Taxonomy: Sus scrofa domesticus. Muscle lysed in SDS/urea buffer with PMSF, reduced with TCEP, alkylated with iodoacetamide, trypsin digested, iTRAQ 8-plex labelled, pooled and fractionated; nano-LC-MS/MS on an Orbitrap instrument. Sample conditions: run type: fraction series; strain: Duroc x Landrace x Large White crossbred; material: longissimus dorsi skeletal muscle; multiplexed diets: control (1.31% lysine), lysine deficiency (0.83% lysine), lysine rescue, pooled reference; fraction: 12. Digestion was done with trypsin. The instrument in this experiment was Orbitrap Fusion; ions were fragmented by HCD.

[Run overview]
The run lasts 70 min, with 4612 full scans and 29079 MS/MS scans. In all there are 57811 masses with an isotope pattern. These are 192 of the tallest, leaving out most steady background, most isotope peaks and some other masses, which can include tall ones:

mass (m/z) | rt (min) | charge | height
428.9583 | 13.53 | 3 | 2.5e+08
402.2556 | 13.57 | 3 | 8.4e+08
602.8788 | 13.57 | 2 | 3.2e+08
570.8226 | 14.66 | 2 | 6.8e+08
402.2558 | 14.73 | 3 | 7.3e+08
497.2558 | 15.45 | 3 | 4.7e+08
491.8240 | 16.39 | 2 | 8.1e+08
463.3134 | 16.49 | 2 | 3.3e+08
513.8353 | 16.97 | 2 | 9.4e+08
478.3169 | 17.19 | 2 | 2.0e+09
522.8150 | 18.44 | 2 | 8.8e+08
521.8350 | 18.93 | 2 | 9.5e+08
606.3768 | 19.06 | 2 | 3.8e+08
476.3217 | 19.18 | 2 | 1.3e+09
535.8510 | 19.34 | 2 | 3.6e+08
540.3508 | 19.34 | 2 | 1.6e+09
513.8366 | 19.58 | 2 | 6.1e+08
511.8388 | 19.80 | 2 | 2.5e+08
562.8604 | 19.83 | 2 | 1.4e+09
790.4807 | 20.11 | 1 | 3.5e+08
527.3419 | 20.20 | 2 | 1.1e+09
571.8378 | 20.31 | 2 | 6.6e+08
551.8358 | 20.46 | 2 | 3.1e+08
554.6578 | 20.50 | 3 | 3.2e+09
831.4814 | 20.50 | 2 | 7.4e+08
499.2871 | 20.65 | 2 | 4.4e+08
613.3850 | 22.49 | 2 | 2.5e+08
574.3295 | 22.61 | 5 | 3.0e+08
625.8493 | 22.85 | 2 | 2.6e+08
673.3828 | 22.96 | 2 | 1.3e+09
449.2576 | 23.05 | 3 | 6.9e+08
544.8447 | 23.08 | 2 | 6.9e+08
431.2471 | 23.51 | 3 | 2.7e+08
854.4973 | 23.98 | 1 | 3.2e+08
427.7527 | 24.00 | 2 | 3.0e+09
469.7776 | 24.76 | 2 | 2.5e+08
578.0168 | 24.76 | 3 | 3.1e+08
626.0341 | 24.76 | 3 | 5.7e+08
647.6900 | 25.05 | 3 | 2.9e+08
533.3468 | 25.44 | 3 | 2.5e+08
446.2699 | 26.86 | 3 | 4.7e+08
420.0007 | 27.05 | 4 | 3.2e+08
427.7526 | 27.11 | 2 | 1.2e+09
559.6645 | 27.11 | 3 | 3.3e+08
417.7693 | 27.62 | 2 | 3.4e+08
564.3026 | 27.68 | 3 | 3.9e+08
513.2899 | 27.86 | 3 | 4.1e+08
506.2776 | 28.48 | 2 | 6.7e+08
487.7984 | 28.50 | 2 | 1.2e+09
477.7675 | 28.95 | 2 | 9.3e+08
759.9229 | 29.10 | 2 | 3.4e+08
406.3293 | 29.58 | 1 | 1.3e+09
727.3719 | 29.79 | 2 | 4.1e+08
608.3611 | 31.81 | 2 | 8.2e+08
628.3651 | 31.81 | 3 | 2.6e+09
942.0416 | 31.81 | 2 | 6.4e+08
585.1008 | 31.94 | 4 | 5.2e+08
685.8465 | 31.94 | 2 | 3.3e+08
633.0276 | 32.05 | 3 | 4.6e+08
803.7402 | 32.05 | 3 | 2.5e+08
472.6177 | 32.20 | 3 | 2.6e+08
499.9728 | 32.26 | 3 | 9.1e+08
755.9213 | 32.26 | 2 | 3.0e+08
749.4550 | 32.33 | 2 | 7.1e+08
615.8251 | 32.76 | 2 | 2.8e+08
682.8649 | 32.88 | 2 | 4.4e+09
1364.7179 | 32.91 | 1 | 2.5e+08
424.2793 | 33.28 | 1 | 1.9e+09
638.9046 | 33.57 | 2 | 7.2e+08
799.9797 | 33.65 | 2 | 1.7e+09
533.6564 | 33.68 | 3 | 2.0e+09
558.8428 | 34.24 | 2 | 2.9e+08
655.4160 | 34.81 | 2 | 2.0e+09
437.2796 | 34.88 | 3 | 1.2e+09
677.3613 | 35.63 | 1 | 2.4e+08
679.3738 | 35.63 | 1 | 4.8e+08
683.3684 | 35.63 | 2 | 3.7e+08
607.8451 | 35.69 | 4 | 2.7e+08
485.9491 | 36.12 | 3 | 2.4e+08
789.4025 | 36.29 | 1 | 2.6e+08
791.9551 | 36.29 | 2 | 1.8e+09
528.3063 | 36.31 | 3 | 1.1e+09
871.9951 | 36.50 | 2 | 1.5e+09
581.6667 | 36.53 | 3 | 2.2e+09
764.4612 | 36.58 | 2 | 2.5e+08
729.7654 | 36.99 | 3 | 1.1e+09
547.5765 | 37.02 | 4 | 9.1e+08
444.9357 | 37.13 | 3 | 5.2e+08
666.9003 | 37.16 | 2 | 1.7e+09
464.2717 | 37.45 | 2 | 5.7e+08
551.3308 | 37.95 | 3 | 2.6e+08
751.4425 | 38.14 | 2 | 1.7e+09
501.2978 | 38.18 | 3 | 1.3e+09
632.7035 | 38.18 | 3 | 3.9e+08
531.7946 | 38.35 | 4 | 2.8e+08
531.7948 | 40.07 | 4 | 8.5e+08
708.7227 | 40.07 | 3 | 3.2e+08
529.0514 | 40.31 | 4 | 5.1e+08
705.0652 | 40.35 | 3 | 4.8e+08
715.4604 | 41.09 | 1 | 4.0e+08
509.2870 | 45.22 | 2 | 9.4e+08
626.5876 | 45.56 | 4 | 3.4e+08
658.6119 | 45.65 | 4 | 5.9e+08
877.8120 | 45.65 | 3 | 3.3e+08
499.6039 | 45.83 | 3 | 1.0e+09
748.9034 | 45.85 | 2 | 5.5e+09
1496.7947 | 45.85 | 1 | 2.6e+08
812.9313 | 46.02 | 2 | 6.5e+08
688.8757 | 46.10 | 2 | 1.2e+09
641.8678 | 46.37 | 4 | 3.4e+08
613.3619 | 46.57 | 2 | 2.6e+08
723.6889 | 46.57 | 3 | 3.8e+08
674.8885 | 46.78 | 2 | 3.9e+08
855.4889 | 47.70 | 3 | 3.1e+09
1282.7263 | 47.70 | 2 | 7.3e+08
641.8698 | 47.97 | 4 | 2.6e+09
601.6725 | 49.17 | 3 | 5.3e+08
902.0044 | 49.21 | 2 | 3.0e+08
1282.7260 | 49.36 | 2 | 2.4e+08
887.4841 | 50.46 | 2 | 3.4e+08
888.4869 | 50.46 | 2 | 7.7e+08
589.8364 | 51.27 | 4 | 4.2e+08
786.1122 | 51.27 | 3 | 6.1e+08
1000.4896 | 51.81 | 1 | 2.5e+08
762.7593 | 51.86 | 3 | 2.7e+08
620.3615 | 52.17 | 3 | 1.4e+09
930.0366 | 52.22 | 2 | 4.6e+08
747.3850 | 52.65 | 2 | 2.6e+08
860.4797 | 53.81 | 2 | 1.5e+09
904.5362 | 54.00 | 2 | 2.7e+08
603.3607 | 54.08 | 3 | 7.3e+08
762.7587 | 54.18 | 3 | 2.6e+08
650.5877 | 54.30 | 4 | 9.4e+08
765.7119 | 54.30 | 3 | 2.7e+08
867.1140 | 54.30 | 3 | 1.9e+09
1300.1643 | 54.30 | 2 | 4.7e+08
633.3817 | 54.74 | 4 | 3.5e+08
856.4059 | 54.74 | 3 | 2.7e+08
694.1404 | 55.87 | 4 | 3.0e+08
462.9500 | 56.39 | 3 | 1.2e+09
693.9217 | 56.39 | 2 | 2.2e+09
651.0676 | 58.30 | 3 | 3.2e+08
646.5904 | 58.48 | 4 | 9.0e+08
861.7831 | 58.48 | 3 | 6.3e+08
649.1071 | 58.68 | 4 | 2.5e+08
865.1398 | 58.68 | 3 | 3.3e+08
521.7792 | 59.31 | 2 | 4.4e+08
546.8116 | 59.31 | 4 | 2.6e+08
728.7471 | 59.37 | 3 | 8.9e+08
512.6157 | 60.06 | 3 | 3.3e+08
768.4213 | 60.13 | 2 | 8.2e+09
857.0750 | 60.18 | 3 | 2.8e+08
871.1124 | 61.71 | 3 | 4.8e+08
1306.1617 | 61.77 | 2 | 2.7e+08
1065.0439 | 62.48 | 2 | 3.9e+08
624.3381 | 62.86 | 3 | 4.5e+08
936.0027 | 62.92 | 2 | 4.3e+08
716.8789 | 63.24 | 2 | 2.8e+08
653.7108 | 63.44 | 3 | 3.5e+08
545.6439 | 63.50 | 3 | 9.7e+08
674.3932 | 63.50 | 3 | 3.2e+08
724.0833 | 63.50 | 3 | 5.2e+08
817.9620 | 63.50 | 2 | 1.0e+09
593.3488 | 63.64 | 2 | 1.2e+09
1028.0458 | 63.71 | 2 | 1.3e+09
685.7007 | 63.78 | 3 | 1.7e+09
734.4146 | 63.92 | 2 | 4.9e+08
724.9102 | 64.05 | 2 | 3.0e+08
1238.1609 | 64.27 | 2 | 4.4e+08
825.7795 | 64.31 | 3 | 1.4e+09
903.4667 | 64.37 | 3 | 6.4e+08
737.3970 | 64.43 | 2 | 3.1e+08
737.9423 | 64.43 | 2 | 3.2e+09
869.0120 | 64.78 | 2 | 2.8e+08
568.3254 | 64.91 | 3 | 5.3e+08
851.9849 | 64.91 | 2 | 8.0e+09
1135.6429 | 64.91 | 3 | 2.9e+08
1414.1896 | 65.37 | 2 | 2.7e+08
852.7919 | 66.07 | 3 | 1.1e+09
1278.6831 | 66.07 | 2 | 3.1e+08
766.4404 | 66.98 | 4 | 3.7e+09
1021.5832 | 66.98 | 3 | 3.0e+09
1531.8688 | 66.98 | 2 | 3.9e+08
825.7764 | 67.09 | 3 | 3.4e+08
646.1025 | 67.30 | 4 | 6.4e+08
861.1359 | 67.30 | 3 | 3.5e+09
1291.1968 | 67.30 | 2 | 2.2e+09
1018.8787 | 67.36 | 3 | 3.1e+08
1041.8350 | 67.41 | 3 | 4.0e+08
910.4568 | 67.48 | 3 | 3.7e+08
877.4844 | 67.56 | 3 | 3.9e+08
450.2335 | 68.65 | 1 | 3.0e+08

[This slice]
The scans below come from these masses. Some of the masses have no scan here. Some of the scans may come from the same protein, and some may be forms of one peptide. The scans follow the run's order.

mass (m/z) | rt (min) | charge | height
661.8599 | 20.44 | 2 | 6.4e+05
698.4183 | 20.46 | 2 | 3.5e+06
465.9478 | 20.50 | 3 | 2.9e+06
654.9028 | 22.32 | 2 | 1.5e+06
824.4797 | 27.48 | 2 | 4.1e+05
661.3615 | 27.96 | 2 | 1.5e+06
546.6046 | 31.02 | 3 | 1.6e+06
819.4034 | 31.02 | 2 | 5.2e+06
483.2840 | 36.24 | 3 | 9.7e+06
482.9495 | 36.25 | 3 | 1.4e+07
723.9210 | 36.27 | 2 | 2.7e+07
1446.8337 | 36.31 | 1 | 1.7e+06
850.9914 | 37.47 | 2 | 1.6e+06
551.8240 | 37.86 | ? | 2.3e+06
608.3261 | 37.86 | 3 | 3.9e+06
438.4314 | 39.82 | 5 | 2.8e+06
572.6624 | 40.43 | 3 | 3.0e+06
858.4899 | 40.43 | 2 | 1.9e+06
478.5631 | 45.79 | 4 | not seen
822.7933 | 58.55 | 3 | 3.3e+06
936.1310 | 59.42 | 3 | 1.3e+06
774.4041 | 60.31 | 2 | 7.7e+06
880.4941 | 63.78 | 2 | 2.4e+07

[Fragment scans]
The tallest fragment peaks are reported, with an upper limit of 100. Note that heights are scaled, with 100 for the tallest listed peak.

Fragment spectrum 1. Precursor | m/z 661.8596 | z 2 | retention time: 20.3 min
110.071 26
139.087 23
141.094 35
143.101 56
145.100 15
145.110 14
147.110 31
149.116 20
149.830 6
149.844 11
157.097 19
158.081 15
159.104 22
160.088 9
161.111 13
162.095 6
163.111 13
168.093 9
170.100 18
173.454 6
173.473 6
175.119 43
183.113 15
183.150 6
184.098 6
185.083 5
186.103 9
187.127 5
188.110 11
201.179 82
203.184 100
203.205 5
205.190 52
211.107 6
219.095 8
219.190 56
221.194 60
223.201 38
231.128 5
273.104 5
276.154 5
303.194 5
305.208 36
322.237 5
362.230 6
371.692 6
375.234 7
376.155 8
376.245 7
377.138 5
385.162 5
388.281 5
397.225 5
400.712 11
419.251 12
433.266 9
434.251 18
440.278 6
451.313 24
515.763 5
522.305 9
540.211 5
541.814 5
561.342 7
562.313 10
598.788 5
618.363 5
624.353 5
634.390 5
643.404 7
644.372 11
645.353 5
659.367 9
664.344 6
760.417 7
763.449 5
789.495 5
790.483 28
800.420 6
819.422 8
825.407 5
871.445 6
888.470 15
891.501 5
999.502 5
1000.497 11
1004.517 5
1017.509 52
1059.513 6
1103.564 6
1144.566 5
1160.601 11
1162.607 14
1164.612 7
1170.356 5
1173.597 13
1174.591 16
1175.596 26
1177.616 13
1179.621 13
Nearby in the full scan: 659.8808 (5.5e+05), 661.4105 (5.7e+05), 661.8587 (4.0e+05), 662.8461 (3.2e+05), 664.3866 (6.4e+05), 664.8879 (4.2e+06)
Assignment: (+304.21)-EQTHFTVR with an M+1 precursor
Conf.: 80%
Source protein: Mitochondrial ribosomal protein L12 (MRPL12, A0A8D1TLW2), if the peptide is right
Fragment assignments:
- imm. H, 110.071
- y1+, 175.119
- y3+, 375.234
- b4++, 400.712
- b1+, 434.251
- b6-H2O++, 515.763
- y4+, 522.305
- b2+, 562.313
- b3-H2O+, 645.353
- y5+, 659.367
- y6+, 760.417
- b4+, 800.420
- y7-NH3+, 871.445
- y7+, 888.470

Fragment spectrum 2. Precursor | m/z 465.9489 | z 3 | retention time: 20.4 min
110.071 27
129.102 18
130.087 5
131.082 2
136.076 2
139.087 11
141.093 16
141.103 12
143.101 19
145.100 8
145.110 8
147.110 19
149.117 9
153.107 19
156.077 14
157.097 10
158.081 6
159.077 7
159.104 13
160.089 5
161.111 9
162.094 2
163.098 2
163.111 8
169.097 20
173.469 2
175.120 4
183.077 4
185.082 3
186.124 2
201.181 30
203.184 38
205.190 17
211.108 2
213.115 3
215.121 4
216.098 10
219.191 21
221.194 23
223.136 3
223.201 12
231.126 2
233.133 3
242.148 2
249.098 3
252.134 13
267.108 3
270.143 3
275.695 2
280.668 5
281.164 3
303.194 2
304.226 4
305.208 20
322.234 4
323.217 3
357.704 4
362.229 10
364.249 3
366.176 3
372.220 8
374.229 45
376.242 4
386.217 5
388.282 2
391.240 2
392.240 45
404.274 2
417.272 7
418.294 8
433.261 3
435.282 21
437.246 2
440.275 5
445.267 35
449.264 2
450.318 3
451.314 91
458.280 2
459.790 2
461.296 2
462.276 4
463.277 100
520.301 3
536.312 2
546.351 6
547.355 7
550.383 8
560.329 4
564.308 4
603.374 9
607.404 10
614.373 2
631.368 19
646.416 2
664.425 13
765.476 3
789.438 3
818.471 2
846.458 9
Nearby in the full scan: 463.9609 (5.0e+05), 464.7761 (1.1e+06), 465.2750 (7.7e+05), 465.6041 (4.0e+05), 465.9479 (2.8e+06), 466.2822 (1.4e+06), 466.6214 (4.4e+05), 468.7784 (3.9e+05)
Assignment: (+304.21)-SAPATGGVK(+304.21)
Conf.: 99%
Source protein: H3 clustered histone 4 (H3C12, A0A8D0X6I9)
Fragment assignments:
- internal-TGG, 216.098
- internal-PAT-H2O, 252.134
- internal-PAT, 270.143
- y2++, 275.695
- a1+, 364.249
- y5-H2O++, 374.229
- b1+, 392.240
- a2+, 435.282
- b2-H2O+, 445.267
- y1+, 451.314
- y7-H2O++, 458.280
- b2+, 463.277
- y2+, 550.383
- b3+, 560.329
- a4+, 603.374
- y3+, 607.404
- b4+, 631.368
- y4-H2O+, 646.416
- y4+, 664.425
- y5+, 765.476
- b6+, 789.438
- b7+, 846.458

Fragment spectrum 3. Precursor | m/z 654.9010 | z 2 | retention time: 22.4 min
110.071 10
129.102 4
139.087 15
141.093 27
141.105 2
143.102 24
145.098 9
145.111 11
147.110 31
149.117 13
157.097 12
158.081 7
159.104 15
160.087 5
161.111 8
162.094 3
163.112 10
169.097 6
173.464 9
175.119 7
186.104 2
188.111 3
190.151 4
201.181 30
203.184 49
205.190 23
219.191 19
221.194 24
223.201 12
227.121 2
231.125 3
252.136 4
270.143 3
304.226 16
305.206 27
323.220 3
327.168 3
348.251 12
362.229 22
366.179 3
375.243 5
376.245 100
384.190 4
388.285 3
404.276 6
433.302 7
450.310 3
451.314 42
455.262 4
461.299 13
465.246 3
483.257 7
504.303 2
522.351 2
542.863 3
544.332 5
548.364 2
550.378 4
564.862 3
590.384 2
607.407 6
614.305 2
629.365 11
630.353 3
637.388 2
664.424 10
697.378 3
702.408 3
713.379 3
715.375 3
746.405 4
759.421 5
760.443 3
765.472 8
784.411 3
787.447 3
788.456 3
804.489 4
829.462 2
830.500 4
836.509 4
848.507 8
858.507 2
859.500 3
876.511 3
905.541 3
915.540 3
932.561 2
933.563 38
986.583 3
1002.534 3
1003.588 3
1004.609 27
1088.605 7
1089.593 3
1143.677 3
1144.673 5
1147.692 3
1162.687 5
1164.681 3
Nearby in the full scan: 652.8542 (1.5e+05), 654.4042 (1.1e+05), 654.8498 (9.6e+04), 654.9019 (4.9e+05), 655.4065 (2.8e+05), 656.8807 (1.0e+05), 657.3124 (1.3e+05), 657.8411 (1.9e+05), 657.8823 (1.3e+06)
Relative to scan 2, the neutral mass is about 87.04 Da lighter. Recurring here: scan 2's y1+, y2+, y3+, y4+ and y5+. Moved by the same mass: scan 2's b2+ to 376.245 (b1+ here), b4+ to 544.332 (b3+ here), b6+ to 702.408 (b5+ here), b7+ to 759.421 (b6+ here).
Assignment: (+304.21)-APATGGVK(+304.21)
Conf.: 99%
Source protein: H3 clustered histone 4 (H3C12, A0A8D0X6I9)
Fragment assignments:
- internal-PAT, 270.143
- a1+, 348.251
- b1+, 376.245
- y1-H2O+, 433.302
- y1+, 451.314
- b3+, 544.332
- y2+, 550.378
- y3-NH3+, 590.384
- y3+, 607.407
- y4+, 664.424
- b5+, 702.408
- b6+, 759.421
- y5+, 765.472
- a7+, 830.500
- y6+, 836.509
- b7+, 858.507
- y7-H2O+, 915.540
- y7+, 933.563

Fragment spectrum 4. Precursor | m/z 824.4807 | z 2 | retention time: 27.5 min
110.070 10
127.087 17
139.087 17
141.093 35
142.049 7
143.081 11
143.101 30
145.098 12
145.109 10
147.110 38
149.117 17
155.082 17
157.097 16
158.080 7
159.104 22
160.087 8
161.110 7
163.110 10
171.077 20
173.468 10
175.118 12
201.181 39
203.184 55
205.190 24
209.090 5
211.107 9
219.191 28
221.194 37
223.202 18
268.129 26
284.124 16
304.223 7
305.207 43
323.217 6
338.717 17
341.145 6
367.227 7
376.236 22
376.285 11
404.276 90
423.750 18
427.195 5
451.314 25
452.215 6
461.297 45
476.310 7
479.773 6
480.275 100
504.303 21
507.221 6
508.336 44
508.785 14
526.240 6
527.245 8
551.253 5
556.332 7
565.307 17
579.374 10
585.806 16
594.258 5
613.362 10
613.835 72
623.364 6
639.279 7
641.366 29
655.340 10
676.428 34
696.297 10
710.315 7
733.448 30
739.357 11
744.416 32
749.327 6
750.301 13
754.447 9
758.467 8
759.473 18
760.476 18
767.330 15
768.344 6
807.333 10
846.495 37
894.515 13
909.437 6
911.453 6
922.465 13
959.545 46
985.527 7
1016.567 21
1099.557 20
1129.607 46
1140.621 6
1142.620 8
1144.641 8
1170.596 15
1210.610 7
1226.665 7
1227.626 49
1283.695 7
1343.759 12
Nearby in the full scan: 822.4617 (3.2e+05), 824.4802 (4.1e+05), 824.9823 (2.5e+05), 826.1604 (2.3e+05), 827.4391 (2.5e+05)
Assignment: (+304.21)-AQHIASIDGK(+304.21)
Conf.: 65%
Source protein: Mitochondrial carrier homolog 2 (MTCH2, A0A4X1VKI6), if the peptide is right
Fragment assignments:
- imm. H, 110.070
- y1+, 451.314
- a2+, 476.310
- b2+, 504.303
- y2+, 508.336
- a3+, 613.362
- y3+, 623.364
- b3+, 641.366
- b4+, 754.447
- y6+, 894.515
- b8+, 1140.621
- y8+, 1144.641

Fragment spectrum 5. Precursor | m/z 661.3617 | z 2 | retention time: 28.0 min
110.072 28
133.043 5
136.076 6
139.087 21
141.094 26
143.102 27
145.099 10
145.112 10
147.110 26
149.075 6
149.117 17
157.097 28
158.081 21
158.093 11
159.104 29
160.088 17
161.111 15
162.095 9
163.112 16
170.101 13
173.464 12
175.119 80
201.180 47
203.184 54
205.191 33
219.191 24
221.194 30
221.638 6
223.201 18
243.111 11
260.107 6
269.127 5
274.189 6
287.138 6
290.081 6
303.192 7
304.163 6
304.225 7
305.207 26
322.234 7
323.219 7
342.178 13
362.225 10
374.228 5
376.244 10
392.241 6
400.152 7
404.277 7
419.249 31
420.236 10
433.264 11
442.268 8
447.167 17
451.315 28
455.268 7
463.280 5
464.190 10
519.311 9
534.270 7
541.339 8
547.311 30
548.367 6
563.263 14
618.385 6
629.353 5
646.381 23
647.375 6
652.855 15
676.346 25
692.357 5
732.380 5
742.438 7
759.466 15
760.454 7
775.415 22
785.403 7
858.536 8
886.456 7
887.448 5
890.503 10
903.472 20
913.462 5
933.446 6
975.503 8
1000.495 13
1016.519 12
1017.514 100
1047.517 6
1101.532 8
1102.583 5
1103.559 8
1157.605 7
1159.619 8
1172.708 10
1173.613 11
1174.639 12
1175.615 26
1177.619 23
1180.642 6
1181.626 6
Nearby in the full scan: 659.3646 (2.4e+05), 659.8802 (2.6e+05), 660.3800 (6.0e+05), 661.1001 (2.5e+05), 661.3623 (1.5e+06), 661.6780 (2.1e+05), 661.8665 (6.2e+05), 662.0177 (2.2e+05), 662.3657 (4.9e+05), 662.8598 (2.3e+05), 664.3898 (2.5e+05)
Assignment: (+304.21)-NQVLVC(+57.02)ER
Conf.: 99%
Source protein: Succinate--CoA ligase [ADP-forming] subunit beta, mitochondrial (SUCLA2, O97580)
Fragment assignments:
- imm. C(cam), 133.043
- y1-NH3+, 158.093
- y1+, 175.119
- y2-NH3+, 287.138
- y2+, 304.163
- b1+, 419.249
- y3-NH3+, 447.167
- y3+, 464.190
- a2+, 519.311
- b2+, 547.311
- y4+, 563.263
- a3+, 618.385
- b3-NH3+, 629.353
- b3+, 646.381
- precursor-NH3++, 652.855
- y5+, 676.346
- b4-NH3+, 742.438
- b4+, 759.466
- y6+, 775.415
- b5+, 858.536
- y7-NH3+, 886.456
- y7+, 903.472

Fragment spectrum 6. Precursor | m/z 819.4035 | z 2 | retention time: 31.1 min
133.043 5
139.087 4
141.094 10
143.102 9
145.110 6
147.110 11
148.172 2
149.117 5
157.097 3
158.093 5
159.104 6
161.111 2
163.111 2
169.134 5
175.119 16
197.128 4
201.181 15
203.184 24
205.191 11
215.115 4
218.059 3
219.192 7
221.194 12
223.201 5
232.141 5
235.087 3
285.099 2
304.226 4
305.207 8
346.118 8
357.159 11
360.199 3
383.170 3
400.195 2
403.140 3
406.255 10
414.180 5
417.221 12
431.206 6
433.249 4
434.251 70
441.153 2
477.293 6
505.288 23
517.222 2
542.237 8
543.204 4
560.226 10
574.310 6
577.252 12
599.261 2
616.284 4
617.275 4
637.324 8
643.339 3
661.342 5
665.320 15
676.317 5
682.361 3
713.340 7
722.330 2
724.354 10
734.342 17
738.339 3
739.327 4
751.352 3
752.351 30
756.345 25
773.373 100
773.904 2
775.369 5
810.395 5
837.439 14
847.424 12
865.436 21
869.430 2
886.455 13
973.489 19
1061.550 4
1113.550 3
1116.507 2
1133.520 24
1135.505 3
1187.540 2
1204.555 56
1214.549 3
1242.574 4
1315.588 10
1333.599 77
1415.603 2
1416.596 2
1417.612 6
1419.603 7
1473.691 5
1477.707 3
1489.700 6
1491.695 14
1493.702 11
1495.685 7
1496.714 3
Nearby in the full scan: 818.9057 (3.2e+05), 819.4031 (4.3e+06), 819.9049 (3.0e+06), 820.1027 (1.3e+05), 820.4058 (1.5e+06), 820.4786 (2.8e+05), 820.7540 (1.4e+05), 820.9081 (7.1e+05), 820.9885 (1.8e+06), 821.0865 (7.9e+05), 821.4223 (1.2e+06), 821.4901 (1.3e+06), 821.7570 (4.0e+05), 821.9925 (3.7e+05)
Assignment: (+304.21)-EAC(+57.02)SIPVC(+57.02)GQGR
Conf.: 99%
Source protein: Prothrombin (F2, Q19AZ8)
Fragment assignments:
- imm. C(cam), 133.043
- y1-NH3+, 158.093
- internal-PV-CO, 169.134
- y1+, 175.119
- internal-PV, 197.128
- y2-NH3+, 215.115
- internal-C(+57.02)G, 218.059
- y2+, 232.141
- internal-C(+57.02)GQ, 346.118
- internal-PVC(+57.02), 357.159
- y3+, 360.199
- y4-NH3+, 400.195
- internal-C(+57.02)GQG, 403.140
- a1+, 406.255
- internal-PVC(+57.02)G, 414.180
- y4+, 417.221
- b1+, 434.251
- a2+, 477.293
- b2+, 505.288
- internal-PVC(+57.02)GQ, 542.237
- y5-NH3+, 560.226
- y5+, 577.252
- internal-PVC(+57.02)GQG, 599.261
- a3+, 637.324
- b3+, 665.320
- y6+, 676.317
- b4-H2O+, 734.342
- b4+, 752.351
- y7-NH3+, 756.345
- y7+, 773.373
- precursor-H2O++, 810.395
- a5+, 837.439
- b5-H2O+, 847.424
- b5+, 865.436
- y8-NH3+, 869.430
- y8+, 886.455
- y9+, 973.489
- b7+, 1061.550
- y10-NH3+, 1116.507
- y10+, 1133.520
- y11-NH3+, 1187.540
- y11+, 1204.555

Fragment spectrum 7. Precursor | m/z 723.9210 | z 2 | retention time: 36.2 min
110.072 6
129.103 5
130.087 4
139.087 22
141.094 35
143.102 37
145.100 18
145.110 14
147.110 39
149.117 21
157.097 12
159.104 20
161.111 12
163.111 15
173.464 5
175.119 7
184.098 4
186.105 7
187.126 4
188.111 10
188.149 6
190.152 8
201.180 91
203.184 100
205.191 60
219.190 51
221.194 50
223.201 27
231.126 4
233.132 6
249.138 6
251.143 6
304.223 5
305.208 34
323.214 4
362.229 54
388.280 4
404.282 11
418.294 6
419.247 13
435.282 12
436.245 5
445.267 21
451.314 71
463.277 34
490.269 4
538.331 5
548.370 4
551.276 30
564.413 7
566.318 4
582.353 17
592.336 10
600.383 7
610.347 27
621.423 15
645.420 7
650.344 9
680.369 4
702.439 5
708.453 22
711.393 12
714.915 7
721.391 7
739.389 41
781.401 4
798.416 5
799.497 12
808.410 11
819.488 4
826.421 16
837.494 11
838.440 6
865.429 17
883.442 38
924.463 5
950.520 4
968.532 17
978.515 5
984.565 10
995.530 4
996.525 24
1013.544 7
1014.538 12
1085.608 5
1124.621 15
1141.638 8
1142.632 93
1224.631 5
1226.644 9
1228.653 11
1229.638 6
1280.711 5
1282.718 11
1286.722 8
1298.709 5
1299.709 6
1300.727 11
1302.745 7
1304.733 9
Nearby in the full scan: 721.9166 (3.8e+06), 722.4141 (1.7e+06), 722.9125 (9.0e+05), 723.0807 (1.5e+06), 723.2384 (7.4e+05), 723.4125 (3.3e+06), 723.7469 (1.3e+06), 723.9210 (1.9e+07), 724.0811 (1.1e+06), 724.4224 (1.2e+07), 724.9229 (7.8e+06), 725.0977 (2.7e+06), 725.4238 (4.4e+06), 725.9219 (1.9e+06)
Assignment: (+304.21)-GTFESGLK(+304.21)
Conf.: 99%
Source protein: Succinate--CoA ligase [ADP-forming] subunit beta, mitochondrial (SUCLA2, O97580)
Fragment assignments:
- b1+, 362.229
- y5++, 419.247
- a2+, 435.282
- b2-H2O+, 445.267
- y1+, 451.314
- b2+, 463.277
- a3+, 582.353
- b3-H2O+, 592.336
- b3+, 610.347
- y3+, 621.423
- y4+, 708.453
- a4+, 711.393
- precursor-H2O++, 714.915
- b4+, 739.389
- b5-H2O+, 808.410
- y5-H2O+, 819.488
- b5+, 826.421
- y5+, 837.494
- b6-H2O+, 865.429
- b6+, 883.442
- a7+, 968.532
- b7-H2O+, 978.515
- y6+, 984.565
- b7+, 996.525
- y7+, 1085.608

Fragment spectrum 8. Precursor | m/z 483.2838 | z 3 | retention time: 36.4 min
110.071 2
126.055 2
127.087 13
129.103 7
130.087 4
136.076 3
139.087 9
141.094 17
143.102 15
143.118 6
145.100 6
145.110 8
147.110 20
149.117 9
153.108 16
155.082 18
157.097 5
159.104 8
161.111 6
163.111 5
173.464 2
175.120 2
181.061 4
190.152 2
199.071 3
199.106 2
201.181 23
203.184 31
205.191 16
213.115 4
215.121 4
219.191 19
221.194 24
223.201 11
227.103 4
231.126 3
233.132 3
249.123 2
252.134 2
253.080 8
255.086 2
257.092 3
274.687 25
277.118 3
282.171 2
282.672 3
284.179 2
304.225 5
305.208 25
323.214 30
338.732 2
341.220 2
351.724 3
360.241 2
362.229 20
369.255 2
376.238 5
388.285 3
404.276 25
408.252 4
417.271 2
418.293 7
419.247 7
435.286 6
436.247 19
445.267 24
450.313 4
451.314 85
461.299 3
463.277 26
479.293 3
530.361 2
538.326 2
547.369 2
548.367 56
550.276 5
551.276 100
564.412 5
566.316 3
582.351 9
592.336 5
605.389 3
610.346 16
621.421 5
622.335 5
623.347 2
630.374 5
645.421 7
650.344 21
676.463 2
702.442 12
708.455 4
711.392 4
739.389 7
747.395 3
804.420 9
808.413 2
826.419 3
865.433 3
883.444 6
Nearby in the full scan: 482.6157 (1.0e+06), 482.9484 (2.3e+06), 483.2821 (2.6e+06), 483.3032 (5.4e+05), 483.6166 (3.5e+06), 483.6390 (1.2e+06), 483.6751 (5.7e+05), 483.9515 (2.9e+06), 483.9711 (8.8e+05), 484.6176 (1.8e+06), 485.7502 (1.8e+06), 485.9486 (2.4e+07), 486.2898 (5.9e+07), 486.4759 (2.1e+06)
Assignment: (+304.21)-GTFESGLK(+304.21) with an M+1 precursor
Conf.: 99%
Source protein: Succinate--CoA ligase [ADP-forming] subunit beta, mitochondrial (SUCLA2, O97580)
Fragment assignments:
- b1+, 362.229
- y5++, 419.247
- a2+, 435.286
- b2-H2O+, 445.267
- y1+, 451.314
- b2+, 463.277
- y2-NH3+, 547.369
- y2-NH3+ isotope, 548.367
- a3+, 582.351
- b3-H2O+, 592.336
- b3+, 610.346
- y3+, 621.421
- y4+, 708.455
- a4+, 711.392
- b4+, 739.389
- b5-H2O+, 808.413
- b5+, 826.419
- b6-H2O+, 865.433
- b6+, 883.444

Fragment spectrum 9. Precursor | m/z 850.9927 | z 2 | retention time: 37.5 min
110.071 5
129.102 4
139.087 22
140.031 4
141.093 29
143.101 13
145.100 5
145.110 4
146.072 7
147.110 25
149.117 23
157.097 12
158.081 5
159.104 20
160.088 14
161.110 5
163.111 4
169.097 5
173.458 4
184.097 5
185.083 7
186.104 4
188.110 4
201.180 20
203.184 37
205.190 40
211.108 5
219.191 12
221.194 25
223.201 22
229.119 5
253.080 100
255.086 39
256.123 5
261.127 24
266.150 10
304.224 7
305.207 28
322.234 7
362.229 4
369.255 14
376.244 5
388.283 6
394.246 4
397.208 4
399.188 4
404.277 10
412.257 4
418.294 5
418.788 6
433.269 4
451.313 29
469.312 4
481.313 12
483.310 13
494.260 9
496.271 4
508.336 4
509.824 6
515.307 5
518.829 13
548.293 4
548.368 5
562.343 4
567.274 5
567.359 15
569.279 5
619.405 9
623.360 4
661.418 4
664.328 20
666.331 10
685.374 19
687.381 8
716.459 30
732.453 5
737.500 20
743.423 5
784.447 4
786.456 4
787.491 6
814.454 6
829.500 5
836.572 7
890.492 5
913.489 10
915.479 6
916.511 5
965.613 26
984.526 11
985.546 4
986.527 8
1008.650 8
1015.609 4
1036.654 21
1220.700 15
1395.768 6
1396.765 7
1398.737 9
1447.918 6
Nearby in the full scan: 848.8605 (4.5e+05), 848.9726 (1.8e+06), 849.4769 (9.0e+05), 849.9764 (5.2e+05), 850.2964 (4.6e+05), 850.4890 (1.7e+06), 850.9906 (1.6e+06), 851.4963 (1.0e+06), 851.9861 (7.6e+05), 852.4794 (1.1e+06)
Assignment: unidentified

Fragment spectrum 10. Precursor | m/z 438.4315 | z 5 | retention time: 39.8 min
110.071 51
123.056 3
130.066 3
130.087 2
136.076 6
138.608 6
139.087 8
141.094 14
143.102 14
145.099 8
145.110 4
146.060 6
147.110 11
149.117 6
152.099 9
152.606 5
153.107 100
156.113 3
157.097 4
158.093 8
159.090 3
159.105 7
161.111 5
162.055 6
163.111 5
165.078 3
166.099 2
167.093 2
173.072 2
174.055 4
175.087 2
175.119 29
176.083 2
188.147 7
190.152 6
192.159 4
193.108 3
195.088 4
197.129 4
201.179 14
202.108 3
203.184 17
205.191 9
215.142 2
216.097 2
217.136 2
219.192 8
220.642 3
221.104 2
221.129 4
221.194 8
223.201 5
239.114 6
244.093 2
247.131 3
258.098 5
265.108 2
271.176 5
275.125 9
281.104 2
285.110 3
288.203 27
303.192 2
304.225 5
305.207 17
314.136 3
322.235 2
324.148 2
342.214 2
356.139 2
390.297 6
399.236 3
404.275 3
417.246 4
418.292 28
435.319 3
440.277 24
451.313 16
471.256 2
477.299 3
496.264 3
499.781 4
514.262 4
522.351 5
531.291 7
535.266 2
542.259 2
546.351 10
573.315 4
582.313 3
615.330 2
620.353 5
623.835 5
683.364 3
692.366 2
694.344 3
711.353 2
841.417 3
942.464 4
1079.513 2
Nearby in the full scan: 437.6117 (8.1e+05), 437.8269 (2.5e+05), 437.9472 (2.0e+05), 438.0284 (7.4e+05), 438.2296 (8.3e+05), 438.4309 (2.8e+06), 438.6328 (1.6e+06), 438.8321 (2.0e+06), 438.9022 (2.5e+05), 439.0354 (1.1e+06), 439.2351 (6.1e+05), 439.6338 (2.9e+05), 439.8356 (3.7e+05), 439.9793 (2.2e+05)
Assignment: no confident match

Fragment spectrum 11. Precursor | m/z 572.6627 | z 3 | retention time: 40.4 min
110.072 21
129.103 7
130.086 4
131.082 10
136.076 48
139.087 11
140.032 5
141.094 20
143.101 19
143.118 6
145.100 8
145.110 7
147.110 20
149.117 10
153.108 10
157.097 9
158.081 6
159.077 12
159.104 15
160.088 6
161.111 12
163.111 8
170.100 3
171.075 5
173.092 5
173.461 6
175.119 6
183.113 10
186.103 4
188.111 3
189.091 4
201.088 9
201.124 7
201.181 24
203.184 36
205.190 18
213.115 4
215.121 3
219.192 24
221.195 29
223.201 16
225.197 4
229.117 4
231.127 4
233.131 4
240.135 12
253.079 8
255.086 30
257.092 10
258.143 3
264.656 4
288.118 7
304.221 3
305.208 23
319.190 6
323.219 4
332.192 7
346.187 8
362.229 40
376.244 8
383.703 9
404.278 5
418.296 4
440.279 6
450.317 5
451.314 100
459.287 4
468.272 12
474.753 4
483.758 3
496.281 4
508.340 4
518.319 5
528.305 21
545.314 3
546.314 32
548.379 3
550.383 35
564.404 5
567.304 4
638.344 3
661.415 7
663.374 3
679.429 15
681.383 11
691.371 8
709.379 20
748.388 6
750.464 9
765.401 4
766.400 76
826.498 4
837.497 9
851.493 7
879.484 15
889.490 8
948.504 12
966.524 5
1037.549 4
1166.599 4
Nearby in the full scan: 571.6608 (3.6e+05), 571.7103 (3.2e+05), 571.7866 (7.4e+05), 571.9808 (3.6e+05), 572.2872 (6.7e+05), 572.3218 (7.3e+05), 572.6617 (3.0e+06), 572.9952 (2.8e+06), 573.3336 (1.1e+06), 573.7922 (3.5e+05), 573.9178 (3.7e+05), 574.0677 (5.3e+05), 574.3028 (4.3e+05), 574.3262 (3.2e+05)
Assignment: (+304.21)-GPSYGLSAEVK(+304.21)
Conf.: 99%
Source protein: Calponin-2 (CNN2, Q08094)
Fragment assignments:
- internal-SA-CO, 131.082
- imm. Y, 136.076
- internal-SA, 159.077
- internal-AE-CO, 173.092
- internal-LS-H2O, 183.113
- internal-AE, 201.088
- internal-LS, 201.124
- internal-EV, 229.117
- internal-GLS-H2O, 240.135
- internal-GLS, 258.143
- internal-SAE, 288.118
- b1+, 362.229
- y1+, 451.314
- b2+, 459.287
- a3+, 518.319
- b3-H2O+, 528.305
- b3+, 546.314
- y2+, 550.383
- y3-H2O+, 661.415
- y3+, 679.429
- a4+, 681.383
- b4-H2O+, 691.371
- b4+, 709.379
- b5-H2O+, 748.388
- y4+, 750.464
- b5+, 766.400
- y5+, 837.497
- a6+, 851.493
- b6+, 879.484
- b7-H2O+, 948.504
- b7+, 966.524
- b8+, 1037.549
- b9+, 1166.599

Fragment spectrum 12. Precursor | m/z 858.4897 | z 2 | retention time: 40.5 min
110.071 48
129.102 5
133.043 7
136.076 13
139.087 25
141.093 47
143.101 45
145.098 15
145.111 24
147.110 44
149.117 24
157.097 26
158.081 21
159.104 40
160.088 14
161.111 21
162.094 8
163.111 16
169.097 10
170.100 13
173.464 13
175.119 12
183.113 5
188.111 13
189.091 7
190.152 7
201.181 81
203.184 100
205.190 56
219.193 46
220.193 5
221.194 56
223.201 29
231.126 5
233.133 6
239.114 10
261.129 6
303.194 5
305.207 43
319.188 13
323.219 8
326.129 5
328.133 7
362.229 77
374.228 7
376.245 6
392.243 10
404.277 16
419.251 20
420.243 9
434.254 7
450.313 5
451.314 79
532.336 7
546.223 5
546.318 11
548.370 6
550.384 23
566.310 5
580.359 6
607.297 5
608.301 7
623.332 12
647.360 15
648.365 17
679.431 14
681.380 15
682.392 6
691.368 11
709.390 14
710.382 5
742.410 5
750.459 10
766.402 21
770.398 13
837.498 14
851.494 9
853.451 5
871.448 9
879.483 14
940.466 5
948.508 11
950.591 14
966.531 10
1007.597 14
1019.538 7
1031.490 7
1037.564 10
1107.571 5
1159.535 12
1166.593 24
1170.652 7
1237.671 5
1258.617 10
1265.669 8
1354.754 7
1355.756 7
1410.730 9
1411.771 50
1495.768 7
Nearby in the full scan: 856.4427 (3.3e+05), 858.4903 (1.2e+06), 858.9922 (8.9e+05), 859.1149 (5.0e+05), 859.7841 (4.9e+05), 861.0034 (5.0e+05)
Same neutral mass as scan 11, in a different charge state and at about the same time. Shared peaks include that scan's b7+, b8+, b9+, y1+, y2+, y3+, y4+ and y5+.
Assignment: (+304.21)-GPSYGLSAEVK(+304.21)
Conf.: 99%
Source protein: Calponin-2 (CNN2, Q08094)
Fragment assignments:
- imm. Y, 136.076
- b1+, 362.229
- y5++, 419.251
- y1+, 451.314
- b3+, 546.318
- y2+, 550.384
- y3+, 679.431
- b4-H2O+, 691.368
- b4+, 709.390
- y4+, 750.459
- b5+, 766.402
- y5+, 837.498
- a6+, 851.494
- b6+, 879.483
- b7-H2O+, 948.508
- y6+, 950.591
- b7+, 966.531
- y7+, 1007.597
- b8-H2O+, 1019.538
- b8+, 1037.564
- b9+, 1166.593
- y8+, 1170.652
- a10+, 1237.671
- b10+, 1265.669
- y10+, 1354.754
- y10+ isotope, 1355.756

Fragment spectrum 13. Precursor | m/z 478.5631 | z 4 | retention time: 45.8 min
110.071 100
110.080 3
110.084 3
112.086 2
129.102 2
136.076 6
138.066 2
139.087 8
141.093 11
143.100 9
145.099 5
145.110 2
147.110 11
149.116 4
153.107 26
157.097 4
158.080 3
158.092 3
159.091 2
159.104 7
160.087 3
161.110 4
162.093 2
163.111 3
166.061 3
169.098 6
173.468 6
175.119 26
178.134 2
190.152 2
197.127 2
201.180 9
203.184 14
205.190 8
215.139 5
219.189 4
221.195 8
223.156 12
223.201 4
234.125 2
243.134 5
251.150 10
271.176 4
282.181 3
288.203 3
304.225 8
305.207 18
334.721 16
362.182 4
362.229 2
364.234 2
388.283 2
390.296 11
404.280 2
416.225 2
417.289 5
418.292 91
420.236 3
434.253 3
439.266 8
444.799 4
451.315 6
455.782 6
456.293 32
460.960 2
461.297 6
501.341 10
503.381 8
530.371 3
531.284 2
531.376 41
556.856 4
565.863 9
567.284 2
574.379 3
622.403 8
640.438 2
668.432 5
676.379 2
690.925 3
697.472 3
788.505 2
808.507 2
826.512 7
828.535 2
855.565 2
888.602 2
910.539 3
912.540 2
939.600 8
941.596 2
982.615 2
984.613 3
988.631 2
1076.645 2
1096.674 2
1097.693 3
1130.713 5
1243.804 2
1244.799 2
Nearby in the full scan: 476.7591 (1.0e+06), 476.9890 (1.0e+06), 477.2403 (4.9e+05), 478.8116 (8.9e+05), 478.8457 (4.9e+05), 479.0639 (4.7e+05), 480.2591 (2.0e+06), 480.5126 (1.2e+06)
Assignment: (+304.21)-LIHLEIK(+304.21)PAIR
Conf.: 99%
Source protein: Dual specificity mitogen-activated protein kinase kinase 1 (A0A8D1H8V1)
Fragment assignments:
- imm. H, 110.071
- imm. R-NH3, 112.086
- y1-NH3+, 158.092
- internal-PA, 169.098
- y1+, 175.119
- internal-LE-CO, 215.139
- internal-IH-CO, 223.156
- internal-LE, 243.134
- internal-IH, 251.150
- y2-NH3+, 271.176
- internal-PAI, 282.181
- y2+, 288.203
- b3++, 334.721
- internal-IHL, 364.234
- a1+, 390.296
- b1+, 418.292
- y4-NH3+, 439.266
- y5++, 444.799
- b5++, 455.782
- y4+, 456.293
- y9+++, 460.960
- y6++, 501.341
- a2+, 503.381
- b2+, 531.376
- y7-H2O++, 556.856
- y7++, 565.863
- y8++, 622.403
- a3+, 640.438
- b3+, 668.432
- y9++, 690.925
- y5+, 888.602
- y7+, 1130.713
- y8+, 1243.804
- y8+ isotope, 1244.799

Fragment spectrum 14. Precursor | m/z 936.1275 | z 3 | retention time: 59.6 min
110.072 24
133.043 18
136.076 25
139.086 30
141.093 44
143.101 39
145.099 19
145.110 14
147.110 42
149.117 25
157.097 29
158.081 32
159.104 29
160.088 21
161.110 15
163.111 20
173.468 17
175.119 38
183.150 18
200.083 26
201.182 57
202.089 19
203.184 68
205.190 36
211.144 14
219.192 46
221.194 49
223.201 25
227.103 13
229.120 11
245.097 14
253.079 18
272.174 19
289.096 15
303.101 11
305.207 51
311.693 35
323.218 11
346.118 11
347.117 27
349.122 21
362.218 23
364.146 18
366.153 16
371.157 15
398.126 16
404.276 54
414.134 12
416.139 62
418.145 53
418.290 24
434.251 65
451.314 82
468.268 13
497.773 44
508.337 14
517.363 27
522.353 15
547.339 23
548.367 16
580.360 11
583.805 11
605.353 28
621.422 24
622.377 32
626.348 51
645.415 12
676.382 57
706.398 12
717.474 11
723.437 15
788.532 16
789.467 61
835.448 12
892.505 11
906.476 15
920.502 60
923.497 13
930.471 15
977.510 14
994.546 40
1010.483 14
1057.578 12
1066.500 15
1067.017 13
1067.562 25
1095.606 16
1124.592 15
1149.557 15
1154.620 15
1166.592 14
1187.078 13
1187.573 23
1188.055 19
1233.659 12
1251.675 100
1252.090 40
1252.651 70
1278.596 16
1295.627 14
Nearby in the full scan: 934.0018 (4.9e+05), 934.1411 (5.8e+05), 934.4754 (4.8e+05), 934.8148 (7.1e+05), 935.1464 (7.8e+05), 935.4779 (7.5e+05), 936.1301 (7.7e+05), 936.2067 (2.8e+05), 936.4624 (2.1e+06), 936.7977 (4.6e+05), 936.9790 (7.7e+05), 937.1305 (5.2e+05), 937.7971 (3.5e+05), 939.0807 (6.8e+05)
Assignment: (+304.21)-ELELMFGC(+57.02)QVEGDAAETPPRPR
Conf.: 99%
Source protein: Dual specificity mitogen-activated protein kinase kinase 1 (A0A8D1H8V1)
Fragment assignments:
- imm. C(cam), 133.043
- y1+, 175.119
- y2+, 272.174
- y5++, 311.693
- internal-GC(+57.02)Q, 346.118
- y6++, 362.218
- b1+, 434.251
- y9++, 497.773
- b2+, 547.339
- y11++, 583.805
- y5-NH3+, 605.353
- y5+, 622.377
- b3+, 676.382
- y6-NH3+, 706.398
- y6+, 723.437
- b4+, 789.467
- y7-NH3+, 835.448
- y8-NH3+, 906.476
- b5+, 920.502
- y8+, 923.497
- precursor-NH3+++, 930.471
- y9-NH3+, 977.510
- y9+, 994.546
- b6+, 1067.562
- b7+, 1124.592
- y11-NH3+, 1149.557
- y11+, 1166.592
- y21++, 1187.078
- y21++ isotope, 1187.573
- y12-NH3+, 1278.596
- y12+, 1295.627

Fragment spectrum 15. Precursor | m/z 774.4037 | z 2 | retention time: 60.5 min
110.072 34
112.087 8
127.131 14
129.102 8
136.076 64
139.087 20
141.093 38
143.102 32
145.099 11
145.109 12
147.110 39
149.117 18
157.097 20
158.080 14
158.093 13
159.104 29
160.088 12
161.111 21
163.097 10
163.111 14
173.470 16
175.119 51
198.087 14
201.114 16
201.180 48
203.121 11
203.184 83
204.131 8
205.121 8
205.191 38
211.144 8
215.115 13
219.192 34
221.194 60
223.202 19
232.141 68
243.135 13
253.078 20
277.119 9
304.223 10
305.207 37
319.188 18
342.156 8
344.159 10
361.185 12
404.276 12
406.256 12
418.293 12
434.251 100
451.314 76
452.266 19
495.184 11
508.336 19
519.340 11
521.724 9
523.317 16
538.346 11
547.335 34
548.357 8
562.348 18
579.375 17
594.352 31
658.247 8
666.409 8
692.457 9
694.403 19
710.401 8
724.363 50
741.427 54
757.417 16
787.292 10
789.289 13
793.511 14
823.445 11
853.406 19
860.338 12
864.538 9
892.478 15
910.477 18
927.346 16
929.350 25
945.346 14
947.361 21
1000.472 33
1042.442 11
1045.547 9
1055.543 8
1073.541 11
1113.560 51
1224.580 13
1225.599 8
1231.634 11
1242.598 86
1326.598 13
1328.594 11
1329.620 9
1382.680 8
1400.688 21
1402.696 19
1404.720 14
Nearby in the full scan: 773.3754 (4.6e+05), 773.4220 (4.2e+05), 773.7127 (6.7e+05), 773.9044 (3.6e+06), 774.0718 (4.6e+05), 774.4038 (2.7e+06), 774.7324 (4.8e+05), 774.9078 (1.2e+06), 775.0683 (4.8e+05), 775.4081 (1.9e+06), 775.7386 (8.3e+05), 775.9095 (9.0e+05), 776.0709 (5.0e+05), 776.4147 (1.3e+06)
Assignment: (+304.21)-ELFESYIEGR with an M+1 precursor
Conf.: 99%
Source protein: Prothrombin (F2, Q19AZ8)
Fragment assignments:
- imm. R-NH3, 112.087
- imm. Y, 136.076
- y1-NH3+, 158.093
- y1+, 175.119
- y2-NH3+, 215.115
- y2+, 232.141
- y3-NH3+, 344.159
- y3+, 361.185
- a1+, 406.256
- b1+, 434.251
- a2+, 519.340
- b2+, 547.335
- a3+, 666.409
- b3+, 694.403
- y6+, 724.363
- b4+, 823.445
- y7+, 853.406
- b5-H2O+, 892.478
- b5+, 910.477
- y8+, 1000.472
- a6+, 1045.547
- b6-H2O+, 1055.543
- b6+, 1073.541
- y9+, 1113.560

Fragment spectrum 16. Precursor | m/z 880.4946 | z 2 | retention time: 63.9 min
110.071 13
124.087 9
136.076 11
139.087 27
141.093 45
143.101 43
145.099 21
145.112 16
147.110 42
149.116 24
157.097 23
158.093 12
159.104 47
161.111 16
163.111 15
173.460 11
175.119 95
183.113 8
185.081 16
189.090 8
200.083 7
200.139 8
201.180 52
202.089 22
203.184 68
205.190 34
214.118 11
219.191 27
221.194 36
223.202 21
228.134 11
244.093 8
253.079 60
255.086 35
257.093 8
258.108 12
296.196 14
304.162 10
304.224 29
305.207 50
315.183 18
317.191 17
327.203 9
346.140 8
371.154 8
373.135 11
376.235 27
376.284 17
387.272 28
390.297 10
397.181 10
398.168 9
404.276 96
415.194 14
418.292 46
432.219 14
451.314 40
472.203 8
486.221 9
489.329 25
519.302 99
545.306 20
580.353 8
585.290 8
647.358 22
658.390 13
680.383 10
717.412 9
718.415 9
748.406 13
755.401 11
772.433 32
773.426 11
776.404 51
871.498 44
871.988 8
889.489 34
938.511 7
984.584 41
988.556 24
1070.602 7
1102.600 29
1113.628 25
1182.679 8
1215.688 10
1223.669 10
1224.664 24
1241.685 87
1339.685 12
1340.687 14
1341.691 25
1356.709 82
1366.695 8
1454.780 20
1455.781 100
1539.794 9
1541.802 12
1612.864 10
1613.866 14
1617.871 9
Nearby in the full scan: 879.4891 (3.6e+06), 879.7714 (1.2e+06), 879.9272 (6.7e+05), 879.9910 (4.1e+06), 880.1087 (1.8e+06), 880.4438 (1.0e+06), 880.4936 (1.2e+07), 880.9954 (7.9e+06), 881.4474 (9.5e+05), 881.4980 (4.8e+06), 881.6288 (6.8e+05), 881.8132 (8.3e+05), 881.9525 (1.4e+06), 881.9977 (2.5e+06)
Assignment: (+304.21)-VDQEIVNIIQER
Conf.: 99%
Source protein: NADH dehydrogenase [ubiquinone] 1 beta subcomplex subunit 10 (A0A8D0R7A9)
Fragment assignments:
- y1-NH3+, 158.093
- y1+, 175.119
- y2+, 304.162
- internal-IVN, 327.203
- internal-DQE, 373.135
- a1+, 376.284
- b1+, 404.276
- y3-NH3+, 415.194
- y3+, 432.219
- internal-DQEI, 486.221
- b2+, 519.302
- y4+, 545.306
- b3+, 647.358
- y5+, 658.390
- y6-NH3+, 755.401
- y6+, 772.433
- b4+, 776.404
- y7+, 871.498
- precursor-NH3++, 871.988
- b5+, 889.489
- y8+, 984.584
- b6+, 988.556
- b7+, 1102.600
- y9+, 1113.628
- b8+, 1215.688
- y10-H2O+, 1223.669
- y10-NH3+, 1224.664
- y10+, 1241.685
- y11-NH3+, 1339.685
- y11-NH3+ isotope, 1340.687
- y11+, 1356.709

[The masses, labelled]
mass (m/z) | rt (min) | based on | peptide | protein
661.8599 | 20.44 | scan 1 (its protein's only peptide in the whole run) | (+304.21)-EQTHFTVR with an M+1 precursor (uncertain) | MRPL12, if the peptide is right (rests on one peptide)
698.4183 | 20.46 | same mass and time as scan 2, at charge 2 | (+304.21)-SAPATGGVK(+304.21) | H3C12
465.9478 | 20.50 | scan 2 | (+304.21)-SAPATGGVK(+304.21) | H3C12
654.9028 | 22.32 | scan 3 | (+304.21)-APATGGVK(+304.21) | H3C12
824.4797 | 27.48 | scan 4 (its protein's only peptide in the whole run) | (+304.21)-AQHIASIDGK(+304.21) (uncertain) | MTCH2, if the peptide is right (rests on one peptide)
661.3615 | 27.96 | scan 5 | (+304.21)-NQVLVC(+57.02)ER | SUCLA2
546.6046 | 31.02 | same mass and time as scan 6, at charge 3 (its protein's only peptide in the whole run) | (+304.21)-EAC(+57.02)SIPVC(+57.02)GQGR | F2 (rests on one peptide)
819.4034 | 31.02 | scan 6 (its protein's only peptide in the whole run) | (+304.21)-EAC(+57.02)SIPVC(+57.02)GQGR | F2 (rests on one peptide)
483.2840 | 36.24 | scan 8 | (+304.21)-GTFESGLK(+304.21) with an M+1 precursor | SUCLA2
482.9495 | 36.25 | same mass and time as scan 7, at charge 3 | (+304.21)-GTFESGLK(+304.21) | SUCLA2
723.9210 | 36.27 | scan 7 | (+304.21)-GTFESGLK(+304.21) | SUCLA2
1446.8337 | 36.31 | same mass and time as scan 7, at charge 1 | (+304.21)-GTFESGLK(+304.21) | SUCLA2
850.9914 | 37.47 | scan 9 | unknown | -
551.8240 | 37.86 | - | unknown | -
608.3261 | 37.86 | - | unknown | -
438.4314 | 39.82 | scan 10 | unknown | -
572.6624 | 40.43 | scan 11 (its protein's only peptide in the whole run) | (+304.21)-GPSYGLSAEVK(+304.21) | CNN2 (rests on one peptide)
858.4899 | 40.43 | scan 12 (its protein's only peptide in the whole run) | (+304.21)-GPSYGLSAEVK(+304.21) | CNN2 (rests on one peptide)
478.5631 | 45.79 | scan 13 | (+304.21)-LIHLEIK(+304.21)PAIR | Dual specificity mitogen-activated protein kinase kinase 1 (A0A8D1H8V1)
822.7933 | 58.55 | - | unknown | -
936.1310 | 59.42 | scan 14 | (+304.21)-ELELMFGC(+57.02)QVEGDAAETPPRPR | Dual specificity mitogen-activated protein kinase kinase 1 (A0A8D1H8V1)
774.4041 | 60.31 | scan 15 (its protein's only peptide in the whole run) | (+304.21)-ELFESYIEGR with an M+1 precursor | F2 (rests on one peptide)
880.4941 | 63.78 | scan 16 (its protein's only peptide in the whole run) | (+304.21)-VDQEIVNIIQER | NADH dehydrogenase [ubiquinone] 1 beta subcomplex subunit 10 (A0A8D0R7A9) (rests on one peptide)

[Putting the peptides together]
- Scans 2 and 3: 2 peptides of H3 clustered histone 4 (H3C12, A0A8D0X6I9). These scans cover residues 29-37 of its 159 residues.
- Scans 5, 7 and 8: 2 peptides of Succinate--CoA ligase [ADP-forming] subunit beta, mitochondrial (SUCLA2, O97580). These scans cover residues 71-78 and 115-122 of its 425 residues.
- Scans 6 and 15: 2 peptides of Prothrombin (F2, Q19AZ8). These scans cover residues 180-191 and 355-364 of its 623 residues.
- Scans 13 and 14: 2 peptides of Dual specificity mitogen-activated protein kinase kinase 1 (A0A8D1H8V1). These scans cover residues 98-108 and 270-291 of its 393 residues.